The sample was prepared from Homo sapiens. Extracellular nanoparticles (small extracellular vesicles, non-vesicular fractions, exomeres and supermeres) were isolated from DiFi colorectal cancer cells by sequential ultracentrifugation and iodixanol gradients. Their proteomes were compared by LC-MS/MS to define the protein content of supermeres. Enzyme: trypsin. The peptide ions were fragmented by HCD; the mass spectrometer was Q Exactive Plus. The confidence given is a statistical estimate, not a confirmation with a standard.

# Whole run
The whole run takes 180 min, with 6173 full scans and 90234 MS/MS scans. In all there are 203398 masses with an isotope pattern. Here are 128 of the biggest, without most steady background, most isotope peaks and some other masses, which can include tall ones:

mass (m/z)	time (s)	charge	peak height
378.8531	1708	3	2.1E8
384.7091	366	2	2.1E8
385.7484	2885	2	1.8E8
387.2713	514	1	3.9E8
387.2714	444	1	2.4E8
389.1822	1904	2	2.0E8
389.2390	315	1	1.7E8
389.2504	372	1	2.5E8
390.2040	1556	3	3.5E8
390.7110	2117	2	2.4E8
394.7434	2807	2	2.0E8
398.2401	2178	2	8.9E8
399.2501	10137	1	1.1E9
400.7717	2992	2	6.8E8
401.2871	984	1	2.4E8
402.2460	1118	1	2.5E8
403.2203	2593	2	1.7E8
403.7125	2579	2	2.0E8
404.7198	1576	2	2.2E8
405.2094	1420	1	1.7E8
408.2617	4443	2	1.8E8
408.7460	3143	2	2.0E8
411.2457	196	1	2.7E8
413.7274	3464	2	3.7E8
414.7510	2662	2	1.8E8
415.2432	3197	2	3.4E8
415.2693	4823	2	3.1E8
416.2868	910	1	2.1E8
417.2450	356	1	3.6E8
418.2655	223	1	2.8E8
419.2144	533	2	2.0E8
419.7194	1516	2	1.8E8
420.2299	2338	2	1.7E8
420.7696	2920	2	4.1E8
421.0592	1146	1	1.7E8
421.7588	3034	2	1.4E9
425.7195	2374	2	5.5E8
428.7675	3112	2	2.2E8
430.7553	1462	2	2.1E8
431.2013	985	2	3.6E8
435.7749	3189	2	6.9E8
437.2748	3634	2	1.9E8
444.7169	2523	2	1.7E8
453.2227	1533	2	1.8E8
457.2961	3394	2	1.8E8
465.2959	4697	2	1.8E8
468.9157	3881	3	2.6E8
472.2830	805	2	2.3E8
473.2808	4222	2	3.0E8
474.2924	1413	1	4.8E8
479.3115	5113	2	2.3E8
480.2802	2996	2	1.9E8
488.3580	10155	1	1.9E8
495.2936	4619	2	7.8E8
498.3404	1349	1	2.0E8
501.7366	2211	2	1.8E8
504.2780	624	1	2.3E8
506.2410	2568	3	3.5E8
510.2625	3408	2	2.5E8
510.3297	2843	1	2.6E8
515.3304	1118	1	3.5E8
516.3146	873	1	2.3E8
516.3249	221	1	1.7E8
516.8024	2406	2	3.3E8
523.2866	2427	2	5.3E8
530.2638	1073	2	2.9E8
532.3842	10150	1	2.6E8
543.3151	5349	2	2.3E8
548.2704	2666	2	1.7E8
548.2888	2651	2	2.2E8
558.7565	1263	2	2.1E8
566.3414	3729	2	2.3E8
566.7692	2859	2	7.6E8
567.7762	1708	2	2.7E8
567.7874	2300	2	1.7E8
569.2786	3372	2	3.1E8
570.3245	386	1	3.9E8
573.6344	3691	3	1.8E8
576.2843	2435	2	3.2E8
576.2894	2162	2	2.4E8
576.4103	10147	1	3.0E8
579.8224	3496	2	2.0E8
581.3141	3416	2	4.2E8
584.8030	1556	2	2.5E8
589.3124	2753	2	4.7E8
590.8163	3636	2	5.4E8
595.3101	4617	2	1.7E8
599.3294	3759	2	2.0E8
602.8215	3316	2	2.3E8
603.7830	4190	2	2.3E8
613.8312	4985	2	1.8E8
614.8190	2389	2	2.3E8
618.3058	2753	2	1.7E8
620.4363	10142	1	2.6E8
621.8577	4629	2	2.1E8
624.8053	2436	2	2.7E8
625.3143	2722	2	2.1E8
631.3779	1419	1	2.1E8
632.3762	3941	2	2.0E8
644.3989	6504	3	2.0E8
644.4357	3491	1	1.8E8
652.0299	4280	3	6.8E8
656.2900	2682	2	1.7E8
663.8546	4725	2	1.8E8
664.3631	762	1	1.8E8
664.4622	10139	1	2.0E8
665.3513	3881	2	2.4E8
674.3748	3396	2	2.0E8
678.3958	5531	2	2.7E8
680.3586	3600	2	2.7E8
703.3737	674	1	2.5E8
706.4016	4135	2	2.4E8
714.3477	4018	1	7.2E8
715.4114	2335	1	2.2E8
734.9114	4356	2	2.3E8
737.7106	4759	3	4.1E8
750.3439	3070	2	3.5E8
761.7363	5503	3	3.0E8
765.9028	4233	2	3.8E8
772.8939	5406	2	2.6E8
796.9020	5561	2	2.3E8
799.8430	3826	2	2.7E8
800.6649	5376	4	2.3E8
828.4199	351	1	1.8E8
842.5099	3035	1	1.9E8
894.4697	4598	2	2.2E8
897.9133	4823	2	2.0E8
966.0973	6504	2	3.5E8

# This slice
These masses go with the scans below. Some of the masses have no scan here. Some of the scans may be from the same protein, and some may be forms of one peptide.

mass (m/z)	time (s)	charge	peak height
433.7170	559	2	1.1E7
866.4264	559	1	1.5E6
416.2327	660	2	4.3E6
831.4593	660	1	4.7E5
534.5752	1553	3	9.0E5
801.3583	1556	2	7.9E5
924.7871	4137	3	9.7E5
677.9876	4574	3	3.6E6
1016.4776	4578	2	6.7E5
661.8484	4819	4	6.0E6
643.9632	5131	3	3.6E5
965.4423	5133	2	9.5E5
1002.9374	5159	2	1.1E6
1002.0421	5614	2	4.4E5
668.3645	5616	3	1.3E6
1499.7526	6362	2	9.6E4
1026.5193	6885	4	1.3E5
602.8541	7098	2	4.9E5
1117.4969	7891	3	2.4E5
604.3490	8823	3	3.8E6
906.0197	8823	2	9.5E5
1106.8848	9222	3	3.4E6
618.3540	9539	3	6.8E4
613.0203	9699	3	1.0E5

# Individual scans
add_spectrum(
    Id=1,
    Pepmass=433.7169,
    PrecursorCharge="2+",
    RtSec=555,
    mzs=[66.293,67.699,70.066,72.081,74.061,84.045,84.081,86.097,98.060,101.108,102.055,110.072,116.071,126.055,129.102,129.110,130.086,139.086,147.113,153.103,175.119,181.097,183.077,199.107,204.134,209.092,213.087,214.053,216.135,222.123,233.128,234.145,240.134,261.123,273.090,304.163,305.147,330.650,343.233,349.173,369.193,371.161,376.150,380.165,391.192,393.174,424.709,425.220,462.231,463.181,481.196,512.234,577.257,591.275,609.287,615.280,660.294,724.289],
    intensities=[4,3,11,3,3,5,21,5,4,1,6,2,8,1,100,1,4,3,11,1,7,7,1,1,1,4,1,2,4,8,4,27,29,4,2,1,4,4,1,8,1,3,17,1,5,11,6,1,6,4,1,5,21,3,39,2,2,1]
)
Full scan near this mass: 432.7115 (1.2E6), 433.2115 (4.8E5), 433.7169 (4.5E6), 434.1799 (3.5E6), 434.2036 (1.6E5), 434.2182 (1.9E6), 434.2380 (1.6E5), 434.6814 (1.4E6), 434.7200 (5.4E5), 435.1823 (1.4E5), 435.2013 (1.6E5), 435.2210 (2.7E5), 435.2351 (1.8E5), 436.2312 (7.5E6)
Peak identities:
147.11 → y1 +K
234.15 → y2 +S
349.17 → y3 +D
512.23 → y4 +Y
609.29 → y5 +P
305.15 → y5++
369.19 → y6++ +K
129.10 → y1-H2O
130.09 → y1-NH3
216.14 → y2-H2O
591.28 → y5-H2O
240.13 → b2-H2O
615.28 → b5-H2O
102.06 → a1
424.71 → p-H2O++
376.15 → int PYD
463.18 → int PYDS
70.07 → P immonium
84.05 → E-H2O immonium
84.08 → K-NH3 immonium
101.11 → K immonium
What it could be: {"EKPYDSK": "secure"}
Source protein: Epithelial cell adhesion molecule (EPCAM, P16422)

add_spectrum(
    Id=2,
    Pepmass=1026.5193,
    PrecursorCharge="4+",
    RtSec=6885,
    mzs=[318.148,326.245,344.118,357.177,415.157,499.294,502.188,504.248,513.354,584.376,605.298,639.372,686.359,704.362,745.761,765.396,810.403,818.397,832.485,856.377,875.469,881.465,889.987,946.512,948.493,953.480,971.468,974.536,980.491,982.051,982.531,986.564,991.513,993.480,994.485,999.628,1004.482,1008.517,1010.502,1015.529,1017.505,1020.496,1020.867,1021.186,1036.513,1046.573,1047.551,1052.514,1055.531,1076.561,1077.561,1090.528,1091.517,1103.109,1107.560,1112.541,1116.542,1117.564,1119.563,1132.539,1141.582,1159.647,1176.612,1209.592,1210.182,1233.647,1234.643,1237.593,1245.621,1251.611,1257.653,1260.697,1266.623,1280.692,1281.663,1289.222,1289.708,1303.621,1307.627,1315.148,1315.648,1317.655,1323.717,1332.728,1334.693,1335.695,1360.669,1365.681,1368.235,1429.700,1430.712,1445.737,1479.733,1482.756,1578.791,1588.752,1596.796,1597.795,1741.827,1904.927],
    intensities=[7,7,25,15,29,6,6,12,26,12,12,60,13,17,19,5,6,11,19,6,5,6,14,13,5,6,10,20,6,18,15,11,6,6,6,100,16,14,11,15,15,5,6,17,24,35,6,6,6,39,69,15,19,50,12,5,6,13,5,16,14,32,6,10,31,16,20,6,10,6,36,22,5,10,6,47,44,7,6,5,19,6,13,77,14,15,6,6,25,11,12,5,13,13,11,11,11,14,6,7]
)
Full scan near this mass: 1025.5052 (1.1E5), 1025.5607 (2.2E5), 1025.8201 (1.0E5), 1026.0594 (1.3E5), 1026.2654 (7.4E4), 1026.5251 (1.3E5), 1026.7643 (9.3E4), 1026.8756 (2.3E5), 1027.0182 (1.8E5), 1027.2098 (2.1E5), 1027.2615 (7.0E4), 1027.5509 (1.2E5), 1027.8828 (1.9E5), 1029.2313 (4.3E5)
Peak identities:
810.40 → y7
1036.51 → y9 +PE
1107.56 → y10 +A
1479.73 → y13 +DEK
1578.79 → y14 +V
1741.83 → y15 +Y
1904.93 → y16 +Y
1257.65 → y22++
1315.15 → y23++ +D
504.25 → b4
605.30 → b5 +T
704.36 → b6 +V
818.40 → b7 +N
1004.48 → b9 +GE
1132.54 → b10 +Q
1245.62 → b11 +L
1588.75 → b14 +DLD
1090.53 → y10-NH3
686.36 → b6-H2O
1303.62 → b23-NH3++
1360.67 → b24-H2O++
1315.65 → y23++ M+1
What it could be: {"KM[+15.9949]DLTVNGEQLDLDPGQTLIYYVDEKAPEFSMQGLK via the M+1 peak": "probable"}
Source protein: Epithelial cell adhesion molecule (EPCAM, P16422)

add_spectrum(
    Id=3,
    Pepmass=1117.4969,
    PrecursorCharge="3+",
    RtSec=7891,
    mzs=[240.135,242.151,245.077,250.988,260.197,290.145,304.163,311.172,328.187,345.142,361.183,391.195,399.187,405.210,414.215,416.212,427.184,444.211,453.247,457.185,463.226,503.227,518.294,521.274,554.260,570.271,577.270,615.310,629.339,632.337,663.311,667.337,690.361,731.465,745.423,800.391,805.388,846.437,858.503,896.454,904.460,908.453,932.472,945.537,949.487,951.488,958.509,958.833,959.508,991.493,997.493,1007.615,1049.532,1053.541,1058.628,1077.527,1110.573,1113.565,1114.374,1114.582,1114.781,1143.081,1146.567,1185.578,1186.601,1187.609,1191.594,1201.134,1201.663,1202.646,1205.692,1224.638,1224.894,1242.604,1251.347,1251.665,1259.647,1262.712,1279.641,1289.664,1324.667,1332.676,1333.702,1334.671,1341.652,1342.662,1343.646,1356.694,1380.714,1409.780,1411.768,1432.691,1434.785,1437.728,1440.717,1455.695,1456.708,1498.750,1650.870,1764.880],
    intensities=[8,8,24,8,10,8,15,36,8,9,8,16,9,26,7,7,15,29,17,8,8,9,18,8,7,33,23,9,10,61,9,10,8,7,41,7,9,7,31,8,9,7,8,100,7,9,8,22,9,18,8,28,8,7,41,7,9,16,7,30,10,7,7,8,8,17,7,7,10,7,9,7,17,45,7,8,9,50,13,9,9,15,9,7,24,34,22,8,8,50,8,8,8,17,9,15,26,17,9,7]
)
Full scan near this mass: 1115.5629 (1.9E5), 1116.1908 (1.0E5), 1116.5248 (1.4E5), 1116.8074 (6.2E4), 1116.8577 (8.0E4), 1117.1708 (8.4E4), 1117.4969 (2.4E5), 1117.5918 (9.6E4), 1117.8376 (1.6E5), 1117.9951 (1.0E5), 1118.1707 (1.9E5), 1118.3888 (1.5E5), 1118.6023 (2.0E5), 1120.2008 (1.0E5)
Peak identities:
304.16 → y2 +ER
405.21 → y3 +T
518.29 → y4 +L
632.34 → y5 +N
745.42 → y6 +L
858.50 → y7 +L
945.54 → y8 +S
1058.63 → y9 +I
1205.69 → y10 +F
1262.71 → y11 +G
1409.78 → y12 +F
345.14 → b3 +QTD
444.21 → b4 +V
615.31 → y5-NH3
932.47 → y16-H2O++
427.18 → b4-NH3
416.21 → a4
What it could be: {"QTDVSEDSNDDM[+15.9949]DEDEVFGFISLLNLTER via the M+1 peak": "favoured", "QTDVSEDSN[+0.9840]DDM[+15.9949]DEDEVFGFISLLNLTER": "outside chance"}
A deamidated peptide is hard to tell from a heavier isotope of the unmodified one.
Source protein: BRCA2 and CDKN1A-interacting protein (BCCIP, Q9P287)

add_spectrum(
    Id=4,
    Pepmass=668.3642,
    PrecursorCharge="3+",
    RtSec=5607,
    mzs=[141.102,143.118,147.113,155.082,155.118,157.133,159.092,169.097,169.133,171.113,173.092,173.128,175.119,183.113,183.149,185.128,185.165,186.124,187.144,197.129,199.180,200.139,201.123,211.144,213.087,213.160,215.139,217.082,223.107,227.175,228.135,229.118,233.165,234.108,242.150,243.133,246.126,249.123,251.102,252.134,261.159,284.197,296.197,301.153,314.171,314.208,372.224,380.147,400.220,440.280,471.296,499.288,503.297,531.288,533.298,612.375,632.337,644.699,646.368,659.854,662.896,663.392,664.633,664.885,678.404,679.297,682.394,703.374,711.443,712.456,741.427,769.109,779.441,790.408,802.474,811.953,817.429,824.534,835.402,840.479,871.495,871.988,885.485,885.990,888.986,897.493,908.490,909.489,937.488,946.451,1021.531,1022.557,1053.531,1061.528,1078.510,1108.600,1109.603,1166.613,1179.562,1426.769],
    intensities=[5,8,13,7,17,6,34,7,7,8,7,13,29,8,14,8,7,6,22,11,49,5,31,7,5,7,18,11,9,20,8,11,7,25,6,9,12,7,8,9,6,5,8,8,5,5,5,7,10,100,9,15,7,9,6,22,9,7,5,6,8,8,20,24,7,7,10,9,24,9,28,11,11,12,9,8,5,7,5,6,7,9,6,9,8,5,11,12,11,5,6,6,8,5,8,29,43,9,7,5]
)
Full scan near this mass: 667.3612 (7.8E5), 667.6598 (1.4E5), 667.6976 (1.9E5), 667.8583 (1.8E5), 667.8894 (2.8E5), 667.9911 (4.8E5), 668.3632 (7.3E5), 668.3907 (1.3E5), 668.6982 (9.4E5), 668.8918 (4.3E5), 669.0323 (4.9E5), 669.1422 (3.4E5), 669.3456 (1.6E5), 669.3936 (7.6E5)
Peak identities:
175.12 → y1 +R
503.30 → y5
632.34 → y6 +E
703.37 → y7 +A
790.41 → y8 +S
937.49 → y9 +F
171.11 → b2 +IG
242.15 → b3 +A
678.40 → b7
143.12 → a2
What it could be: {"IGAVHTVIFAGFSAESLAGR": "probable"}
Source protein: Acetyl-coenzyme A synthetase 2-like, mitochondrial (ACSS1, Q9NUB1)
Likely also present: IISLETYNLLR/2 at m/z 667.89, with b2 227.18, b3 314.21, y6 779.44, y7 908.49, y9 1108.60

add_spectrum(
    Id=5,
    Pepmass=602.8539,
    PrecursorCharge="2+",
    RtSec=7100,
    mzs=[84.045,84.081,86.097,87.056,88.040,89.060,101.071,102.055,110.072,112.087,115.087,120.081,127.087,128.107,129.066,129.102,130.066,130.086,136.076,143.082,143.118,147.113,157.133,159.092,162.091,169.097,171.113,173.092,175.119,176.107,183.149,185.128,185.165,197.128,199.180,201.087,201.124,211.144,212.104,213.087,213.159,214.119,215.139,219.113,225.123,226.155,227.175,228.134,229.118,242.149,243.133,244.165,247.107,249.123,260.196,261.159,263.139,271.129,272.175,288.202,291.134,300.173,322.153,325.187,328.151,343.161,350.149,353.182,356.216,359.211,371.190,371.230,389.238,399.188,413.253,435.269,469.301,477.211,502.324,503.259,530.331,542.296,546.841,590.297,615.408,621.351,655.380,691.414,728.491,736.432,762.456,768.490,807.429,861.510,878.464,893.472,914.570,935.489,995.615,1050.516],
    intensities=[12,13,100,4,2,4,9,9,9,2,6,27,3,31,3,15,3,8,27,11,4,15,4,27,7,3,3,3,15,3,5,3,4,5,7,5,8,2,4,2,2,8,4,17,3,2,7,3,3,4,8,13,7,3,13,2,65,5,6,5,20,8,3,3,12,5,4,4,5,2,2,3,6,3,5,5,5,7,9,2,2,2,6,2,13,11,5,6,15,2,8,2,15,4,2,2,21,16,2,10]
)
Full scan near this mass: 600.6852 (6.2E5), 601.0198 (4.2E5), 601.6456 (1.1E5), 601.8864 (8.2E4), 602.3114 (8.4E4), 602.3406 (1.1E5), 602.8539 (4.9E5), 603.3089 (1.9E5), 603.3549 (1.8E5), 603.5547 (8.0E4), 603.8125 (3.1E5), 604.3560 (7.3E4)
Peak identities:
147.11 → y1 +K
260.20 → y2 +L
389.24 → y3 +E
502.32 → y4 +I
615.41 → y5 +I
728.49 → y6 +I
914.57 → y7 +W
291.13 → b2 +[+26.0157]-TY
477.21 → b3 +W
590.30 → b4 +I
129.10 → y1-H2O
130.09 → y1-NH3
371.23 → y3-H2O
263.14 → a2
199.18 → int II-CO
215.14 → int IE-CO
225.12 → int IE-H2O
227.18 → int II
243.13 → int IE
272.18 → int WI-CO
300.17 → int WI
322.15 → int YW-CO
350.15 → int YW
356.22 → int IIE
413.25 → int WII
469.30 → int IIIE
84.05 → E-H2O immonium
84.08 → K-NH3 immonium
86.10 → L/I immonium
102.06 → E immonium
136.08 → Y immonium
159.09 → W immonium
What it could be: {"[+26.0157]-TYWIIIELK": "favoured"}
Source protein: Epithelial cell adhesion molecule (EPCAM, P16422), if the peptide is right

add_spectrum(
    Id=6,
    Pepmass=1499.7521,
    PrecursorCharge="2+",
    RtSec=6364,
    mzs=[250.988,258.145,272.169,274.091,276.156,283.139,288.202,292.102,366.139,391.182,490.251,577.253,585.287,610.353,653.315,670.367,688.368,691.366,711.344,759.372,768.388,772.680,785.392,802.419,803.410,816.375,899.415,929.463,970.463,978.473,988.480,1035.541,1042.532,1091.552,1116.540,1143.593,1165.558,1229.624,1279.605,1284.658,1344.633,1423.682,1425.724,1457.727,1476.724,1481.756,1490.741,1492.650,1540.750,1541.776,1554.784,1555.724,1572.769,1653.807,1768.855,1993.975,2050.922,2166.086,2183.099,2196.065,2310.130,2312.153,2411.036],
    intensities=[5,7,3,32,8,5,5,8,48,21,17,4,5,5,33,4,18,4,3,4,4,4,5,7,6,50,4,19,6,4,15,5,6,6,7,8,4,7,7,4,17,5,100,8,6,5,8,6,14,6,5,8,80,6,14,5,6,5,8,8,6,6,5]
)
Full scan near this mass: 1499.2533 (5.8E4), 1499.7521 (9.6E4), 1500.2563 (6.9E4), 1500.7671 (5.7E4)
Peak identities:
276.16 → y2 +EK
391.18 → y3 +D
490.25 → y4 +V
653.32 → y5 +Y
816.38 → y6 +Y
929.46 → y7 +I
1042.53 → y8 +L
1143.59 → y9 +T
1425.72 → y12 +PGQ
1540.75 → y13 +D
1653.81 → y14 +L
1768.86 → y15 +D
2196.07 → y19
2310.13 → y20 +N
688.37 → b6
802.42 → b7 +N
988.48 → b9 +GE
1116.54 → b10 +Q
1229.62 → b11 +L
1344.63 → b12 +D
1457.73 → b13 +L
1572.77 → b14 +D
978.47 → b18++
1091.55 → b20++ +LI
258.15 → y2-H2O
670.37 → b6-H2O
785.39 → b7-NH3
970.46 → b9-H2O
1555.72 → b14-NH3
1490.74 → p-NH3++
283.14 → int PGQ
610.35 → int PGQTLI
What it could be: {"KMDLTVNGEQLDLDPGQTLIYYVDEK via the M+1 peak": "secure"}
Source protein: Epithelial cell adhesion molecule (EPCAM, P16422)

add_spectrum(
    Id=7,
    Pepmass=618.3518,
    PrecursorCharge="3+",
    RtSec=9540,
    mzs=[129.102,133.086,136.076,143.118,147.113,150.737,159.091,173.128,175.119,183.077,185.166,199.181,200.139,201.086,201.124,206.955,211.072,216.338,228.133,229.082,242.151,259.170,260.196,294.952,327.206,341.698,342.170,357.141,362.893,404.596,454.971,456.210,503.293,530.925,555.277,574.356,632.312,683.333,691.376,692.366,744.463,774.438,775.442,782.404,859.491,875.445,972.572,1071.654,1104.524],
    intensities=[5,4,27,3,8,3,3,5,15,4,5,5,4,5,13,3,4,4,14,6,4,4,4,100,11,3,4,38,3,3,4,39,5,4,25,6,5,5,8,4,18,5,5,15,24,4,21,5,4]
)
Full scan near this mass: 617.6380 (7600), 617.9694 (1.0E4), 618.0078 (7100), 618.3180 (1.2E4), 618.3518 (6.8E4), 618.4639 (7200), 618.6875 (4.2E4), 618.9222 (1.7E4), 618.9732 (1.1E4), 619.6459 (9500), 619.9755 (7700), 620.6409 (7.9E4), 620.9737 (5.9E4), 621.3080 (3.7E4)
Peak identities:
147.11 → y1 +K
260.20 → y2 +L
574.36 → y5 +SNI
744.46 → y7 +GL
859.49 → y8 +D
972.57 → y9 +L
229.08 → b2 +[+42.0106]-DA
357.14 → b3 +Q
456.21 → b4 +V
555.28 → b5 +V
683.33 → b6 +Q
782.40 → b7 +V
129.10 → y1-H2O
211.07 → b2-H2O
201.09 → a2
173.13 → int LS-CO
200.14 → int QV-CO
201.12 → int LS
228.13 → int QV
327.21 → int QVV
What it could be: {"[+42.0106]-DAQVVQVVLDGLSNILK": "probable"}
Source protein: Importin subunit alpha-3 (KPNA4, O00629)

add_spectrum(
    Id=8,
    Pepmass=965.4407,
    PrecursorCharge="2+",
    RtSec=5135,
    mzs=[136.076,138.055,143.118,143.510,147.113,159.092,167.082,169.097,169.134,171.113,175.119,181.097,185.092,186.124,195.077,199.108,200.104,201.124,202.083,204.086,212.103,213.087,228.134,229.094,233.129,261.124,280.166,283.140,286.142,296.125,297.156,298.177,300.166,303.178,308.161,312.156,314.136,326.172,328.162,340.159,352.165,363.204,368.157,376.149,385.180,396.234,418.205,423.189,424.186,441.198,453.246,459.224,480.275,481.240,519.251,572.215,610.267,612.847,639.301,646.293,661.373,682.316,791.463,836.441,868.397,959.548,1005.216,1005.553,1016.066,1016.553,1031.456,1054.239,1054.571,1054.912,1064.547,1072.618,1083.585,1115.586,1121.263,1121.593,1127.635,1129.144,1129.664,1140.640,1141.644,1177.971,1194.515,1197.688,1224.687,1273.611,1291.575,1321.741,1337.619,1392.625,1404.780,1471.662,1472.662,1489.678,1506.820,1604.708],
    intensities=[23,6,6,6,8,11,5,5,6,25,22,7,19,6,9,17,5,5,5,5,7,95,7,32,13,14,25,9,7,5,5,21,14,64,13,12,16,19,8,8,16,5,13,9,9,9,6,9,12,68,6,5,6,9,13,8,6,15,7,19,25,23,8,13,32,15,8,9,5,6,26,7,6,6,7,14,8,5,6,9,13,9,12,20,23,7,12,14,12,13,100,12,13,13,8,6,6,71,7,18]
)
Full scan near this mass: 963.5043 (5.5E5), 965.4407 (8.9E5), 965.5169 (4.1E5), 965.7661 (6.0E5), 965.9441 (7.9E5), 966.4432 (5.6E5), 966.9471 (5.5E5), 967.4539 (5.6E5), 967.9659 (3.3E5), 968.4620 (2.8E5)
Peak identities:
175.12 → y1 +R
303.18 → y2 +Q
418.21 → y3 +D
519.25 → y4 +T
682.32 → y5 +Y
868.40 → y6 +W
1031.46 → y7 +Y
1194.52 → y8 +Y
1291.58 → y9 +P
646.29 → y9++
1392.63 → y10 +T
1489.68 → y11 +P
1604.71 → y12 +D
213.09 → b2 +[+26.0157]-EG
326.17 → b3 +I
441.20 → b4 +D
639.30 → b6 +PT
1471.66 → y11-H2O
1472.66 → y11-NH3
195.08 → b2-H2O
308.16 → b3-H2O
423.19 → b4-H2O
185.09 → a2
298.18 → a3
143.12 → int GI-CO
171.11 → int GI
181.10 → int PT-H2O
199.11 → int PT
233.13 → int PY-CO
261.12 → int PY
286.14 → int GID
296.13 → int DPT-H2O
314.14 → int DPT
424.19 → int PYY
459.22 → int PTPY
610.27 → int PYYW
136.08 → Y immonium
159.09 → W immonium
What it could be: {"[+26.0157]-EGIDPTPYYWYTDQR": "probable"}
Source protein: Asparagine--tRNA ligase, cytoplasmic (NARS1, O43776)

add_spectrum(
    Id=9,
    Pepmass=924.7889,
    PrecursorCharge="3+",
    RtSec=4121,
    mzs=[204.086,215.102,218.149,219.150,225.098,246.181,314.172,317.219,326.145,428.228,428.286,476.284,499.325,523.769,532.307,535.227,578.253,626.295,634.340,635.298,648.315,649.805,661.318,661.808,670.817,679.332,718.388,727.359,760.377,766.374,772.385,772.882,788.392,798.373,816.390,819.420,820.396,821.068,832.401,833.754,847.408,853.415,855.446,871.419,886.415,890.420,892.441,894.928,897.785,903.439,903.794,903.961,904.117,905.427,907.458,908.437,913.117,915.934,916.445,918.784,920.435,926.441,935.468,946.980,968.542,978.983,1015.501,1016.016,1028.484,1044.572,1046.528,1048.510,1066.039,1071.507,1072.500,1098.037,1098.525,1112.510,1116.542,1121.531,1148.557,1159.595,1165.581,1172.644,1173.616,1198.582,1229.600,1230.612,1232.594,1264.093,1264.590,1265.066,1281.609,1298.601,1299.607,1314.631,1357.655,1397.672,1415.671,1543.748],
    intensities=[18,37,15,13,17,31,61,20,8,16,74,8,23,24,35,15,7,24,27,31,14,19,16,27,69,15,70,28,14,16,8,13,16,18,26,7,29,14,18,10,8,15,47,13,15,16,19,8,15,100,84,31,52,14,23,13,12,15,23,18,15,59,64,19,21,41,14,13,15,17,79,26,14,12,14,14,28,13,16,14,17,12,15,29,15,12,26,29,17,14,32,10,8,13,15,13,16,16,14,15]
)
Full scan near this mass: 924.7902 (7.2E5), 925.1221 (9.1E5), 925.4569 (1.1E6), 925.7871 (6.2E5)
Peak identities:
246.18 → y2 +VK
317.22 → y3 +A
532.31 → y5 +SQ
718.39 → y6 +W
855.45 → y7 +H
428.23 → y7++
968.54 → y8 +L
1357.66 → y11 +QNM[+15.9949]
935.47 → y17++
978.98 → y18++ +S
1098.04 → y20++ +TH
1148.56 → y21++ +T
853.42 → y23+++ +VY
215.10 → b2 +VD
314.17 → b3 +V
679.33 → b6 +YTT
816.39 → b7 +H
1071.51 → b10 +SPA
1229.60 → b12 +GT
1415.67 → b14 +SV
1543.75 → b15 +Q
772.39 → b15++
1264.09 → b23++
1098.53 → y9-NH3
670.82 → y11-NH3++
946.98 → y18-CH4SO++
1066.04 → y20-CH4SO++
661.32 → b6-H2O
798.37 → b7-H2O
1298.60 → b13-H2O
649.81 → b13-H2O++
1397.67 → b14-H2O
820.40 → b16-H2O++
1112.51 → b20-NH3++
788.39 → a7
918.78 → p-H2O+++
326.15 → int THS
772.88 → b15++ M+1
1230.61 → b12 M+1
1264.59 → b23++ M+1
1299.61 → b13-H2O M+1
What it could be: {"VDVYTTHSPAGTSVQNM[+15.9949]LHWSQAVK": "secure"}
Source protein: Lysosomal acid lipase/cholesteryl ester hydrolase (LIPA, P38571)

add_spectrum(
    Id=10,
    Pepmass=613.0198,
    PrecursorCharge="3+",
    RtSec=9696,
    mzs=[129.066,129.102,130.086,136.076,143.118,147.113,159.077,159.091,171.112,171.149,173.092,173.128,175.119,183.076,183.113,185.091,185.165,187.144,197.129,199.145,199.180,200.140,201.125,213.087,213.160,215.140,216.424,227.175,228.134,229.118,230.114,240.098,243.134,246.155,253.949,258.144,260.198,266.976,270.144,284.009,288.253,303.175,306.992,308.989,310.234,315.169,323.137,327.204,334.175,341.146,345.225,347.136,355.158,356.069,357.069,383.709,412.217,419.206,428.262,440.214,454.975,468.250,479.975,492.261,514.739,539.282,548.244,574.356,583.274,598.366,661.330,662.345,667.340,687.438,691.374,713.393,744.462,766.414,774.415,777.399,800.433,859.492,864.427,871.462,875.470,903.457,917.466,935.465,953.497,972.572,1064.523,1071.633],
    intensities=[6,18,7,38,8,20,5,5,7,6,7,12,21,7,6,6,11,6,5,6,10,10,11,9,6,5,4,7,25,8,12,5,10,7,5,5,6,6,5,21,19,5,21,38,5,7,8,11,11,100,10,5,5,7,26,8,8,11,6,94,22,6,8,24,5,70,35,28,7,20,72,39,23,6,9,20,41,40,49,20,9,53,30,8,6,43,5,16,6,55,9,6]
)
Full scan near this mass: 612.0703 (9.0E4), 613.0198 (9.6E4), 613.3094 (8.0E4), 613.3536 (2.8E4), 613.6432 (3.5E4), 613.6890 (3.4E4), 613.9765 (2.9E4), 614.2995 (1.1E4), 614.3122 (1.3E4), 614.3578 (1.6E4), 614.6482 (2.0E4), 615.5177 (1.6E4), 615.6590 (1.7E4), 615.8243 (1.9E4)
Against scan 7, the neutral mass is about 16.00 Da lighter. The peaks in common include that scan's y1, y2, y5, y7, y8 and y9. Shifted by that mass: scan 7's b2 to 213.09, b3 to 341.15, b4 to 440.21, b5 to 539.28, b6 to 667.34.
Peak identities:
147.11 → y1 +K
260.20 → y2 +L
187.14 → y3++ +I
574.36 → y5 +SN
687.44 → y6 +L
744.46 → y7 +G
859.49 → y8 +D
972.57 → y9 +L
1071.63 → y10 +V
213.09 → b2 +[+26.0157]-DA
341.15 → b3 +Q
440.21 → b4 +V
539.28 → b5 +V
667.34 → b6 +Q
766.41 → b7 +V
129.10 → y1-H2O
130.09 → y1-NH3
323.14 → b3-H2O
185.09 → a2
412.22 → a4
258.14 → int GLS
315.17 → int LSN
327.20 → int QVV
What it could be: {"[+26.0157]-DAQVVQVVLDGLSNILK": "probable"}
Source protein: Importin subunit alpha-3 (KPNA4, O00629)

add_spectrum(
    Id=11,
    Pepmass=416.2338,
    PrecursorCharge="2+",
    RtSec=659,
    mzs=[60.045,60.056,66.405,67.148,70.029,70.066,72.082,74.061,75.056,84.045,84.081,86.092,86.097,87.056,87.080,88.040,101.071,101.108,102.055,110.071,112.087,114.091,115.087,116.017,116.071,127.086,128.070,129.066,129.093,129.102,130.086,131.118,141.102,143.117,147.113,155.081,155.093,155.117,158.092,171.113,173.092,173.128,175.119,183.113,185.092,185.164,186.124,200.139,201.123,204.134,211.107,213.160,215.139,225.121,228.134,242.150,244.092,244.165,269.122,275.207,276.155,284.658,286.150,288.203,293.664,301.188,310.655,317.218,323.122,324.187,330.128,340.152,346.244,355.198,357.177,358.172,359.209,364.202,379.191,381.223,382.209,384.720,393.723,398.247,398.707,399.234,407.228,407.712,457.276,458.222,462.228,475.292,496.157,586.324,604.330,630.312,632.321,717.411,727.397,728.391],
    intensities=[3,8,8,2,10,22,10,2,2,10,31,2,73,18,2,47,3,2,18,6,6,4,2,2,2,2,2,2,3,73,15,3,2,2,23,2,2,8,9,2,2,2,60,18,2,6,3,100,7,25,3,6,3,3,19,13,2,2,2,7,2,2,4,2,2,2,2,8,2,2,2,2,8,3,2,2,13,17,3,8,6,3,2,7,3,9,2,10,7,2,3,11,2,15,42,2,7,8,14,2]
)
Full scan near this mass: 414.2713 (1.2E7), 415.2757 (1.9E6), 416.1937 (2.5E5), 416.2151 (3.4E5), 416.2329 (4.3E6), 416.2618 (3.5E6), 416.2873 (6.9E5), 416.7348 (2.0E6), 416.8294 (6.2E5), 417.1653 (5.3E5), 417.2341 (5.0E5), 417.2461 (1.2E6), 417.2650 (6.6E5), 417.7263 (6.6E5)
Peak identities:
147.11 → y1 +K
275.21 → y2 +K
346.24 → y3 +A
475.29 → y4 +E
604.33 → y5 +E
717.41 → y6 +L
359.21 → y6++
228.13 → b2 +NL
357.18 → b3 +E
129.10 → y1-H2O
130.09 → y1-NH3
457.28 → y4-H2O
586.32 → y5-H2O
293.66 → y5-H2O++
211.11 → b2-NH3
340.15 → b3-NH3
87.06 → a1
200.14 → a2
407.23 → p-H2O++
407.71 → p-NH3++
330.13 → int EEA
458.22 → int EEAK
84.05 → E-H2O immonium
84.08 → K-NH3 immonium
86.10 → L/I immonium
101.11 → K immonium
102.06 → E immonium
What it could be: {"NLEEAKK": "secure"}
Source protein: Asparagine--tRNA ligase, cytoplasmic (NARS1, O43776) (or a close relative)

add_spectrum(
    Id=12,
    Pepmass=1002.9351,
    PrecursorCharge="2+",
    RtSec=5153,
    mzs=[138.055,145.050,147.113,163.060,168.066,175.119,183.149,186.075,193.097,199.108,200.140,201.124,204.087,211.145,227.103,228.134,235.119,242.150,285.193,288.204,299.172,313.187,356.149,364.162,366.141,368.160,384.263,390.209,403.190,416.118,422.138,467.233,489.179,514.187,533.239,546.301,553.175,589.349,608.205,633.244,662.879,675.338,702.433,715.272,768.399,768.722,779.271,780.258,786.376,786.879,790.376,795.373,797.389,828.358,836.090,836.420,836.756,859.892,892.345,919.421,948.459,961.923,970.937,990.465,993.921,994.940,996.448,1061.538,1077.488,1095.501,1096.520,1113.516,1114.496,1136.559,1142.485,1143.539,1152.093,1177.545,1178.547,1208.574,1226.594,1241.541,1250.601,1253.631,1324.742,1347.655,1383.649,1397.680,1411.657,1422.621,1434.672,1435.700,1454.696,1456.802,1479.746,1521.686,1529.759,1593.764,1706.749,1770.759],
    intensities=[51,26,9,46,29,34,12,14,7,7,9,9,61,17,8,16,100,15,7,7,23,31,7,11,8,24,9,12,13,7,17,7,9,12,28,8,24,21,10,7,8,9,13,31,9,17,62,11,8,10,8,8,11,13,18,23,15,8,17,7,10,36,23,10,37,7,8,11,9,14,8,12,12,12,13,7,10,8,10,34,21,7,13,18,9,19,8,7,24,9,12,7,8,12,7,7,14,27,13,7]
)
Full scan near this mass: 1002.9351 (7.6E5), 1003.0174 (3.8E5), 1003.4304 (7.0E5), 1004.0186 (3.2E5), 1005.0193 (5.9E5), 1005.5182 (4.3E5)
Peak identities:
175.12 → y1 +R
1136.56 → y9
1250.60 → y10 +N
1397.68 → y11 +F
1454.70 → y12 +G
422.14 → b3 +[-17.0265]-QYM[+15.9949]
608.21 → b5 +EG
970.94 → p-CH4SO++
What it could be: {"[-17.0265]-QYM[+15.9949]EGFNDELEAFKER": "probable"}
Source protein: Hsp90 co-chaperone Cdc37 (CDC37, Q16543)
Likely also present: AIGAVPLIQGEYM[+15.9949]IPC[+57.0215]EK/2 at m/z 1003.01, with y1 147.11, b3 242.15, b4 313.19, y4 533.24, y9 1142.49, y13 1593.76

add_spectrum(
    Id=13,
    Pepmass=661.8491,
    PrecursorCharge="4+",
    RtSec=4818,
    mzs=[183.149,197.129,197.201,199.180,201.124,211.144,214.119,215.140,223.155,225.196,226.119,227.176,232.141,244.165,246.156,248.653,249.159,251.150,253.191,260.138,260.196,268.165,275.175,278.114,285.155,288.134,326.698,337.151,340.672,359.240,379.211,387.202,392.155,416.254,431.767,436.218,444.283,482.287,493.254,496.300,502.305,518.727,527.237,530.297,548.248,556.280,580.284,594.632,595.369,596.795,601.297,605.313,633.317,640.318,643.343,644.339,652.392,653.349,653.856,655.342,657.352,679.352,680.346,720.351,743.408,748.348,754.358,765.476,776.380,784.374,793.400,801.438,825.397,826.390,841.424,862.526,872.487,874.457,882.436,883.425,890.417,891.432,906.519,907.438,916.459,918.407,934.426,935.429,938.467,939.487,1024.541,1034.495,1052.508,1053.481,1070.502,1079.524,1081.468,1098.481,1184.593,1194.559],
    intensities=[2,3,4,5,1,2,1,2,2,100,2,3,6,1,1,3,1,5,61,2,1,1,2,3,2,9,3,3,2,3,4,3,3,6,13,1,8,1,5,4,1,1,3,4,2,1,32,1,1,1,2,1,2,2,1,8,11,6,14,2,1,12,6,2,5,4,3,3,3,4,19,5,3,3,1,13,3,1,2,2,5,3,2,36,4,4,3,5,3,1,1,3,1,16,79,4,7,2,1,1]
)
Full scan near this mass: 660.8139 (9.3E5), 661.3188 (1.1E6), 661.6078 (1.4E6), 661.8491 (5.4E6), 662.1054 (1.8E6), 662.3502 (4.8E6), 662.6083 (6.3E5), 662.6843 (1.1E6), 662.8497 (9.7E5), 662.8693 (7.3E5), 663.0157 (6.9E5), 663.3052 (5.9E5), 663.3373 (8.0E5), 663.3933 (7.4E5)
Peak identities:
246.16 → y2 +AR
359.24 → y3 +L
496.30 → y4 +H
248.65 → y4++
595.37 → y5 +V
652.39 → y6 +G
326.70 → y6++
765.48 → y7 +L
862.53 → y8 +P
431.77 → y8++
482.29 → y9++ +T
251.15 → b2 +HL
527.24 → b4 +M[+15.9949]E
640.32 → b5 +L
754.36 → b6 +N
825.40 → b7 +A
938.47 → b8 +L
655.34 → b11++ +DKQ
784.37 → b13++ +EE
891.43 → b15++ +LT
594.63 → b15+++
882.44 → b15-H2O++
223.16 → a2
657.35 → p-NH3++++
What it could be: {"HLM[+15.9949]ELNALDKQEELTPLGVHLAR via the M+1 peak": "favoured", "HLM[+15.9949]ELNALDKQ[+0.9840]EELTPLGVHLAR": "outside chance"}
A deamidated peptide is hard to tell from a heavier isotope of the unmodified one.
Source protein: ATP-dependent DNA/RNA helicase DHX36 (DHX36, Q9H2U1)

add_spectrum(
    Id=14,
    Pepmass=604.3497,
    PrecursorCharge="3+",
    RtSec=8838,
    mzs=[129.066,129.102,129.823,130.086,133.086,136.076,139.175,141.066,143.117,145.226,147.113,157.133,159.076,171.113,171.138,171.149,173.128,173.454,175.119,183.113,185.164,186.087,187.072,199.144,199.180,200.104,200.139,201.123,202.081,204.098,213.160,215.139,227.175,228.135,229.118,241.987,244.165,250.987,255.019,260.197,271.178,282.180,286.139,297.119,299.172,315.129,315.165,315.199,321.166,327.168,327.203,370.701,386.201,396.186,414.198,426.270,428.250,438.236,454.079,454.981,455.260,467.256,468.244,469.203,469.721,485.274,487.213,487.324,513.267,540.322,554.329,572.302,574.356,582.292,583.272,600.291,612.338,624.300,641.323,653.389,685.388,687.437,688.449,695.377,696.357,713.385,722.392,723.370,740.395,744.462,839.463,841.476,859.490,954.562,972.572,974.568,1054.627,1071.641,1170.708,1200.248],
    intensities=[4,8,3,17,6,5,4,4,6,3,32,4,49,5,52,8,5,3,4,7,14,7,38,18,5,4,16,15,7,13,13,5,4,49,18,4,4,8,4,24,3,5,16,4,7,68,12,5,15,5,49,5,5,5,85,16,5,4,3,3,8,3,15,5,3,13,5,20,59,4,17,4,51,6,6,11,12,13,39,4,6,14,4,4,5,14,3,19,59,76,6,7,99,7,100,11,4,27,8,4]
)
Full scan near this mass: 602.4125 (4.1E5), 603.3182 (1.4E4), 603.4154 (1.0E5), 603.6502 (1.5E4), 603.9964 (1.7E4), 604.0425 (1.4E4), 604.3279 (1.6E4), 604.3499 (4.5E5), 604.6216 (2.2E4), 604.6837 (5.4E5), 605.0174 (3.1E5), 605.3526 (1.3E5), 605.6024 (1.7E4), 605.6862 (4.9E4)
Against scan 10, this peptide measures about 26.01 Da lighter. The peaks in common include that scan's y1, y2, y5, y6, y7, y8, y9 and y10. Moved by the same mass: scan 10's b2 to 187.07, b3 to 315.13, b4 to 414.20, b5 to 513.27, b6 to 641.32.
Peak identities:
147.11 → y1 +K
260.20 → y2 +L
487.32 → y4 +NI
244.17 → y4++
574.36 → y5 +S
687.44 → y6 +L
744.46 → y7 +G
859.49 → y8 +D
972.57 → y9 +L
1071.64 → y10 +V
1170.71 → y11 +V
187.07 → b2 +DA
315.13 → b3 +Q
414.20 → b4 +V
513.27 → b5 +V
641.32 → b6 +Q
740.40 → b7 +V
839.46 → b8 +V
129.10 → y1-H2O
130.09 → y1-NH3
841.48 → y8-H2O
954.56 → y9-H2O
297.12 → b3-H2O
396.19 → b4-H2O
624.30 → b6-NH3
723.37 → b7-NH3
159.08 → a2
386.20 → a4
485.27 → a5
143.12 → int GL-CO
171.11 → int GL
171.15 → int VV-CO
173.13 → int LS-CO
183.11 → int LS-H2O
185.16 → int VL-CO
199.14 → int VV
199.18 → int IL-CO
200.10 → int AQ
200.14 → int QV-CO
201.12 → int LS
202.08 → int SN
213.16 → int VL
227.18 → int IL
228.14 → int QV
229.12 → int LD
286.14 → int LDG
299.17 → int AQV
315.17 → int LSN
327.20 → int QVV
426.27 → int VVQV
428.25 → int LSNI
455.26 → int QVVQ
What it could be: {"DAQVVQVVLDGLSNILK": "secure"}
Source protein: Importin subunit alpha-3 (KPNA4, O00629)

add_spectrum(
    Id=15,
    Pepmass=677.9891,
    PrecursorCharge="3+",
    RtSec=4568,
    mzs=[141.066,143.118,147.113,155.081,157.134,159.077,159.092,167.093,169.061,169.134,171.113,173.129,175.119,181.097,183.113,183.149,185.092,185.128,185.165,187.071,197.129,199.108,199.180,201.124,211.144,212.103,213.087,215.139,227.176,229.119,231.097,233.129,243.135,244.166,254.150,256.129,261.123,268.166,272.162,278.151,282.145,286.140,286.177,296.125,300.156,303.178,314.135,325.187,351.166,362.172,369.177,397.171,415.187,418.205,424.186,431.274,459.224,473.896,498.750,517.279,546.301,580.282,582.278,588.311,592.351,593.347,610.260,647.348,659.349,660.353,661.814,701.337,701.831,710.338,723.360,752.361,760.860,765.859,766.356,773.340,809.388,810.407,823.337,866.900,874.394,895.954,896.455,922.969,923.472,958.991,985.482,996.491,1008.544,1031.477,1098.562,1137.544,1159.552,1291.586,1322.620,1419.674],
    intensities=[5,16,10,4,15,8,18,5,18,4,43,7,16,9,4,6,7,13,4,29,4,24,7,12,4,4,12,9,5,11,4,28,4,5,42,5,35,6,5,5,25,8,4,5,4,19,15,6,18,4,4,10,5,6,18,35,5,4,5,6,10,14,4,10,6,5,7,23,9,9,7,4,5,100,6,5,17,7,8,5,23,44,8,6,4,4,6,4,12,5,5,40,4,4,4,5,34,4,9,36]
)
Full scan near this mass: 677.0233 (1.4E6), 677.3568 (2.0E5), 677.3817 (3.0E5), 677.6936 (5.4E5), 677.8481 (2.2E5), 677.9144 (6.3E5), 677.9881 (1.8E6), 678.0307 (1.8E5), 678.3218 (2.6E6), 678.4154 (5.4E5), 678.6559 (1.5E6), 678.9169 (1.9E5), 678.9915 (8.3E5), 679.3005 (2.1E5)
Peak identities:
147.11 → y1 +K
431.27 → y3 +QR
546.30 → y4 +D
647.35 → y5 +T
810.41 → y6 +Y
996.49 → y7 +W
498.75 → y7++
1159.55 → y8 +Y
580.28 → y8++
1322.62 → y9 +Y
661.81 → y9++
1419.67 → y10 +P
760.86 → y11++ +T
809.39 → y12++ +P
866.90 → y13++ +D
187.07 → b2 +EG
300.16 → b3 +I
415.19 → b4 +D
710.34 → b7 +PTP
701.34 → y10-H2O++
701.83 → y10-NH3++
169.06 → b2-H2O
282.15 → b3-H2O
397.17 → b4-H2O
159.08 → a2
272.16 → a3
143.12 → int GI-CO
171.11 → int GI
181.10 → int PT-H2O
185.09 → int DP-CO
199.11 → int PT
201.12 → int ID-CO
213.09 → int DP
229.12 → int ID
233.13 → int PY-CO
261.12 → int PY
286.14 → int GID
296.13 → int DPT-H2O
314.14 → int DPT
362.17 → int TPY
424.19 → int PYY
459.22 → int PTPY
159.09 → W immonium
What it could be: {"EGIDPTPYYWYTDQRK": "secure"}
Source protein: Asparagine--tRNA ligase, cytoplasmic (NARS1, O43776)

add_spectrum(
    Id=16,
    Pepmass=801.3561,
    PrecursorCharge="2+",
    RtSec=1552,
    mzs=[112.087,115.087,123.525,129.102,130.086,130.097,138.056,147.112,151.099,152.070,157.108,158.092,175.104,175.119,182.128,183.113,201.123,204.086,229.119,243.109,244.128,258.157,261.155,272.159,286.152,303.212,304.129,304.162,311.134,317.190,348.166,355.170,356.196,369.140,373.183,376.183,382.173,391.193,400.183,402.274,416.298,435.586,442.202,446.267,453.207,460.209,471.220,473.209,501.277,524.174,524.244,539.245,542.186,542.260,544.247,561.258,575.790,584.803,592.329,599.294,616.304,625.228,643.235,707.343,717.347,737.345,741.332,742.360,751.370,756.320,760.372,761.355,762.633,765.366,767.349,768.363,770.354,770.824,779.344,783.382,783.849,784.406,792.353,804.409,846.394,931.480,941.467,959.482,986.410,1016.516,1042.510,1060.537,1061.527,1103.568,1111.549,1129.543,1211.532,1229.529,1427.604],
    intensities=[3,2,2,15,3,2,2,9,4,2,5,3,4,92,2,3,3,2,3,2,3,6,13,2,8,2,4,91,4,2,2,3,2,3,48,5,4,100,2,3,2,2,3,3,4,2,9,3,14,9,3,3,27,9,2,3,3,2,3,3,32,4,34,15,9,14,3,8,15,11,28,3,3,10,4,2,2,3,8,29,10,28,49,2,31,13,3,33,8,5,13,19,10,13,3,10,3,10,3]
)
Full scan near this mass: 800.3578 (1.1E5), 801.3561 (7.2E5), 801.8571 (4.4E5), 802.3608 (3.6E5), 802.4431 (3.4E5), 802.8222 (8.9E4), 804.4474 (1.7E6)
Peak identities:
175.12 → y1 +R
304.16 → y2 +E
391.19 → y3 +S
542.19 → y4 +C[+47.9847]
643.24 → y5 +T
756.32 → y6 +I
986.41 → y8 +TE
1229.53 → y10 +KD
258.16 → b2 +RT
373.18 → b3 +D
501.28 → b4 +K
616.30 → b5 +D
717.35 → b6 +T
846.39 → b7 +E
959.48 → b8 +I
1060.54 → b9 +T
1211.53 → b10 +C[+47.9847]
1427.60 → b12 +SE
157.11 → y1-H2O
158.09 → y1-NH3
286.15 → y2-H2O
524.17 → y4-H2O
625.23 → y5-H2O
355.17 → b3-H2O
941.47 → b8-H2O
1042.51 → b9-H2O
931.48 → a8
792.35 → p-H2O++
244.13 → int DK
112.09 → R-NH3 immonium
What it could be: {"RTDKDTEITC[+47.9847]SER": "probable"}
Source protein: Epithelial cell adhesion molecule (EPCAM, P16422)

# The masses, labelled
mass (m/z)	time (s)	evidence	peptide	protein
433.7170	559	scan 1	EKPYDSK	EPCAM
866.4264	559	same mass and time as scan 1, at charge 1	EKPYDSK	EPCAM
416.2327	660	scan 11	NLEEAKK	NARS1 (or a close relative)
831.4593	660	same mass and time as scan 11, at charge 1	NLEEAKK	NARS1 (or a close relative)
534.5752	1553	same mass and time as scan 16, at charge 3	RTDKDTEITC[+47.9847]SER	EPCAM
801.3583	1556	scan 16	RTDKDTEITC[+47.9847]SER	EPCAM
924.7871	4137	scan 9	VDVYTTHSPAGTSVQNM[+15.9949]LHWSQAVK	LIPA
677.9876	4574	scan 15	EGIDPTPYYWYTDQRK	NARS1
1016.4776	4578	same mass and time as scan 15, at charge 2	EGIDPTPYYWYTDQRK	NARS1
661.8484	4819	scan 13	HLM[+15.9949]ELNALDKQEELTPLGVHLAR via the M+1 peak (uncertain)	DHX36
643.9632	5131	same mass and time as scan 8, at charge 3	[+26.0157]-EGIDPTPYYWYTDQR	NARS1
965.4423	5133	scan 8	[+26.0157]-EGIDPTPYYWYTDQR	NARS1
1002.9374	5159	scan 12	[-17.0265]-QYM[+15.9949]EGFNDELEAFKER	CDC37
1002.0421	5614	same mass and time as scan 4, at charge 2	IGAVHTVIFAGFSAESLAGR	ACSS1
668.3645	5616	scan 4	IGAVHTVIFAGFSAESLAGR	ACSS1
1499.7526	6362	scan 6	KMDLTVNGEQLDLDPGQTLIYYVDEK via the M+1 peak	EPCAM
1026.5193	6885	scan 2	KM[+15.9949]DLTVNGEQLDLDPGQTLIYYVDEKAPEFSMQGLK via the M+1 peak	EPCAM
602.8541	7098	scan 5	[+26.0157]-TYWIIIELK (uncertain)	EPCAM, if the peptide is right
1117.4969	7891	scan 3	QTDVSEDSNDDM[+15.9949]DEDEVFGFISLLNLTER via the M+1 peak (uncertain)	BCCIP
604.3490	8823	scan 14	DAQVVQVVLDGLSNILK	KPNA4
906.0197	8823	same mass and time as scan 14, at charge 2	DAQVVQVVLDGLSNILK	KPNA4
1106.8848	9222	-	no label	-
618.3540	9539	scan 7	[+42.0106]-DAQVVQVVLDGLSNILK	KPNA4
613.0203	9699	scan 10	[+26.0157]-DAQVVQVVLDGLSNILK	KPNA4

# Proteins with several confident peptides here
- Scans 1, 2, 6 and 16: 4 peptides of Epithelial cell adhesion molecule (EPCAM, P16422). These scans cover residues 126-138, 154-160 and 230-265 of its 314 residues. Scan 5 may belong here too.
- Scans 8, 11 and 15: 3 peptides of Asparagine--tRNA ligase, cytoplasmic (NARS1, O43776). These scans cover residues 94-100 and 492-507 of its 548 residues. 1 of the peptides could also come from a close relative.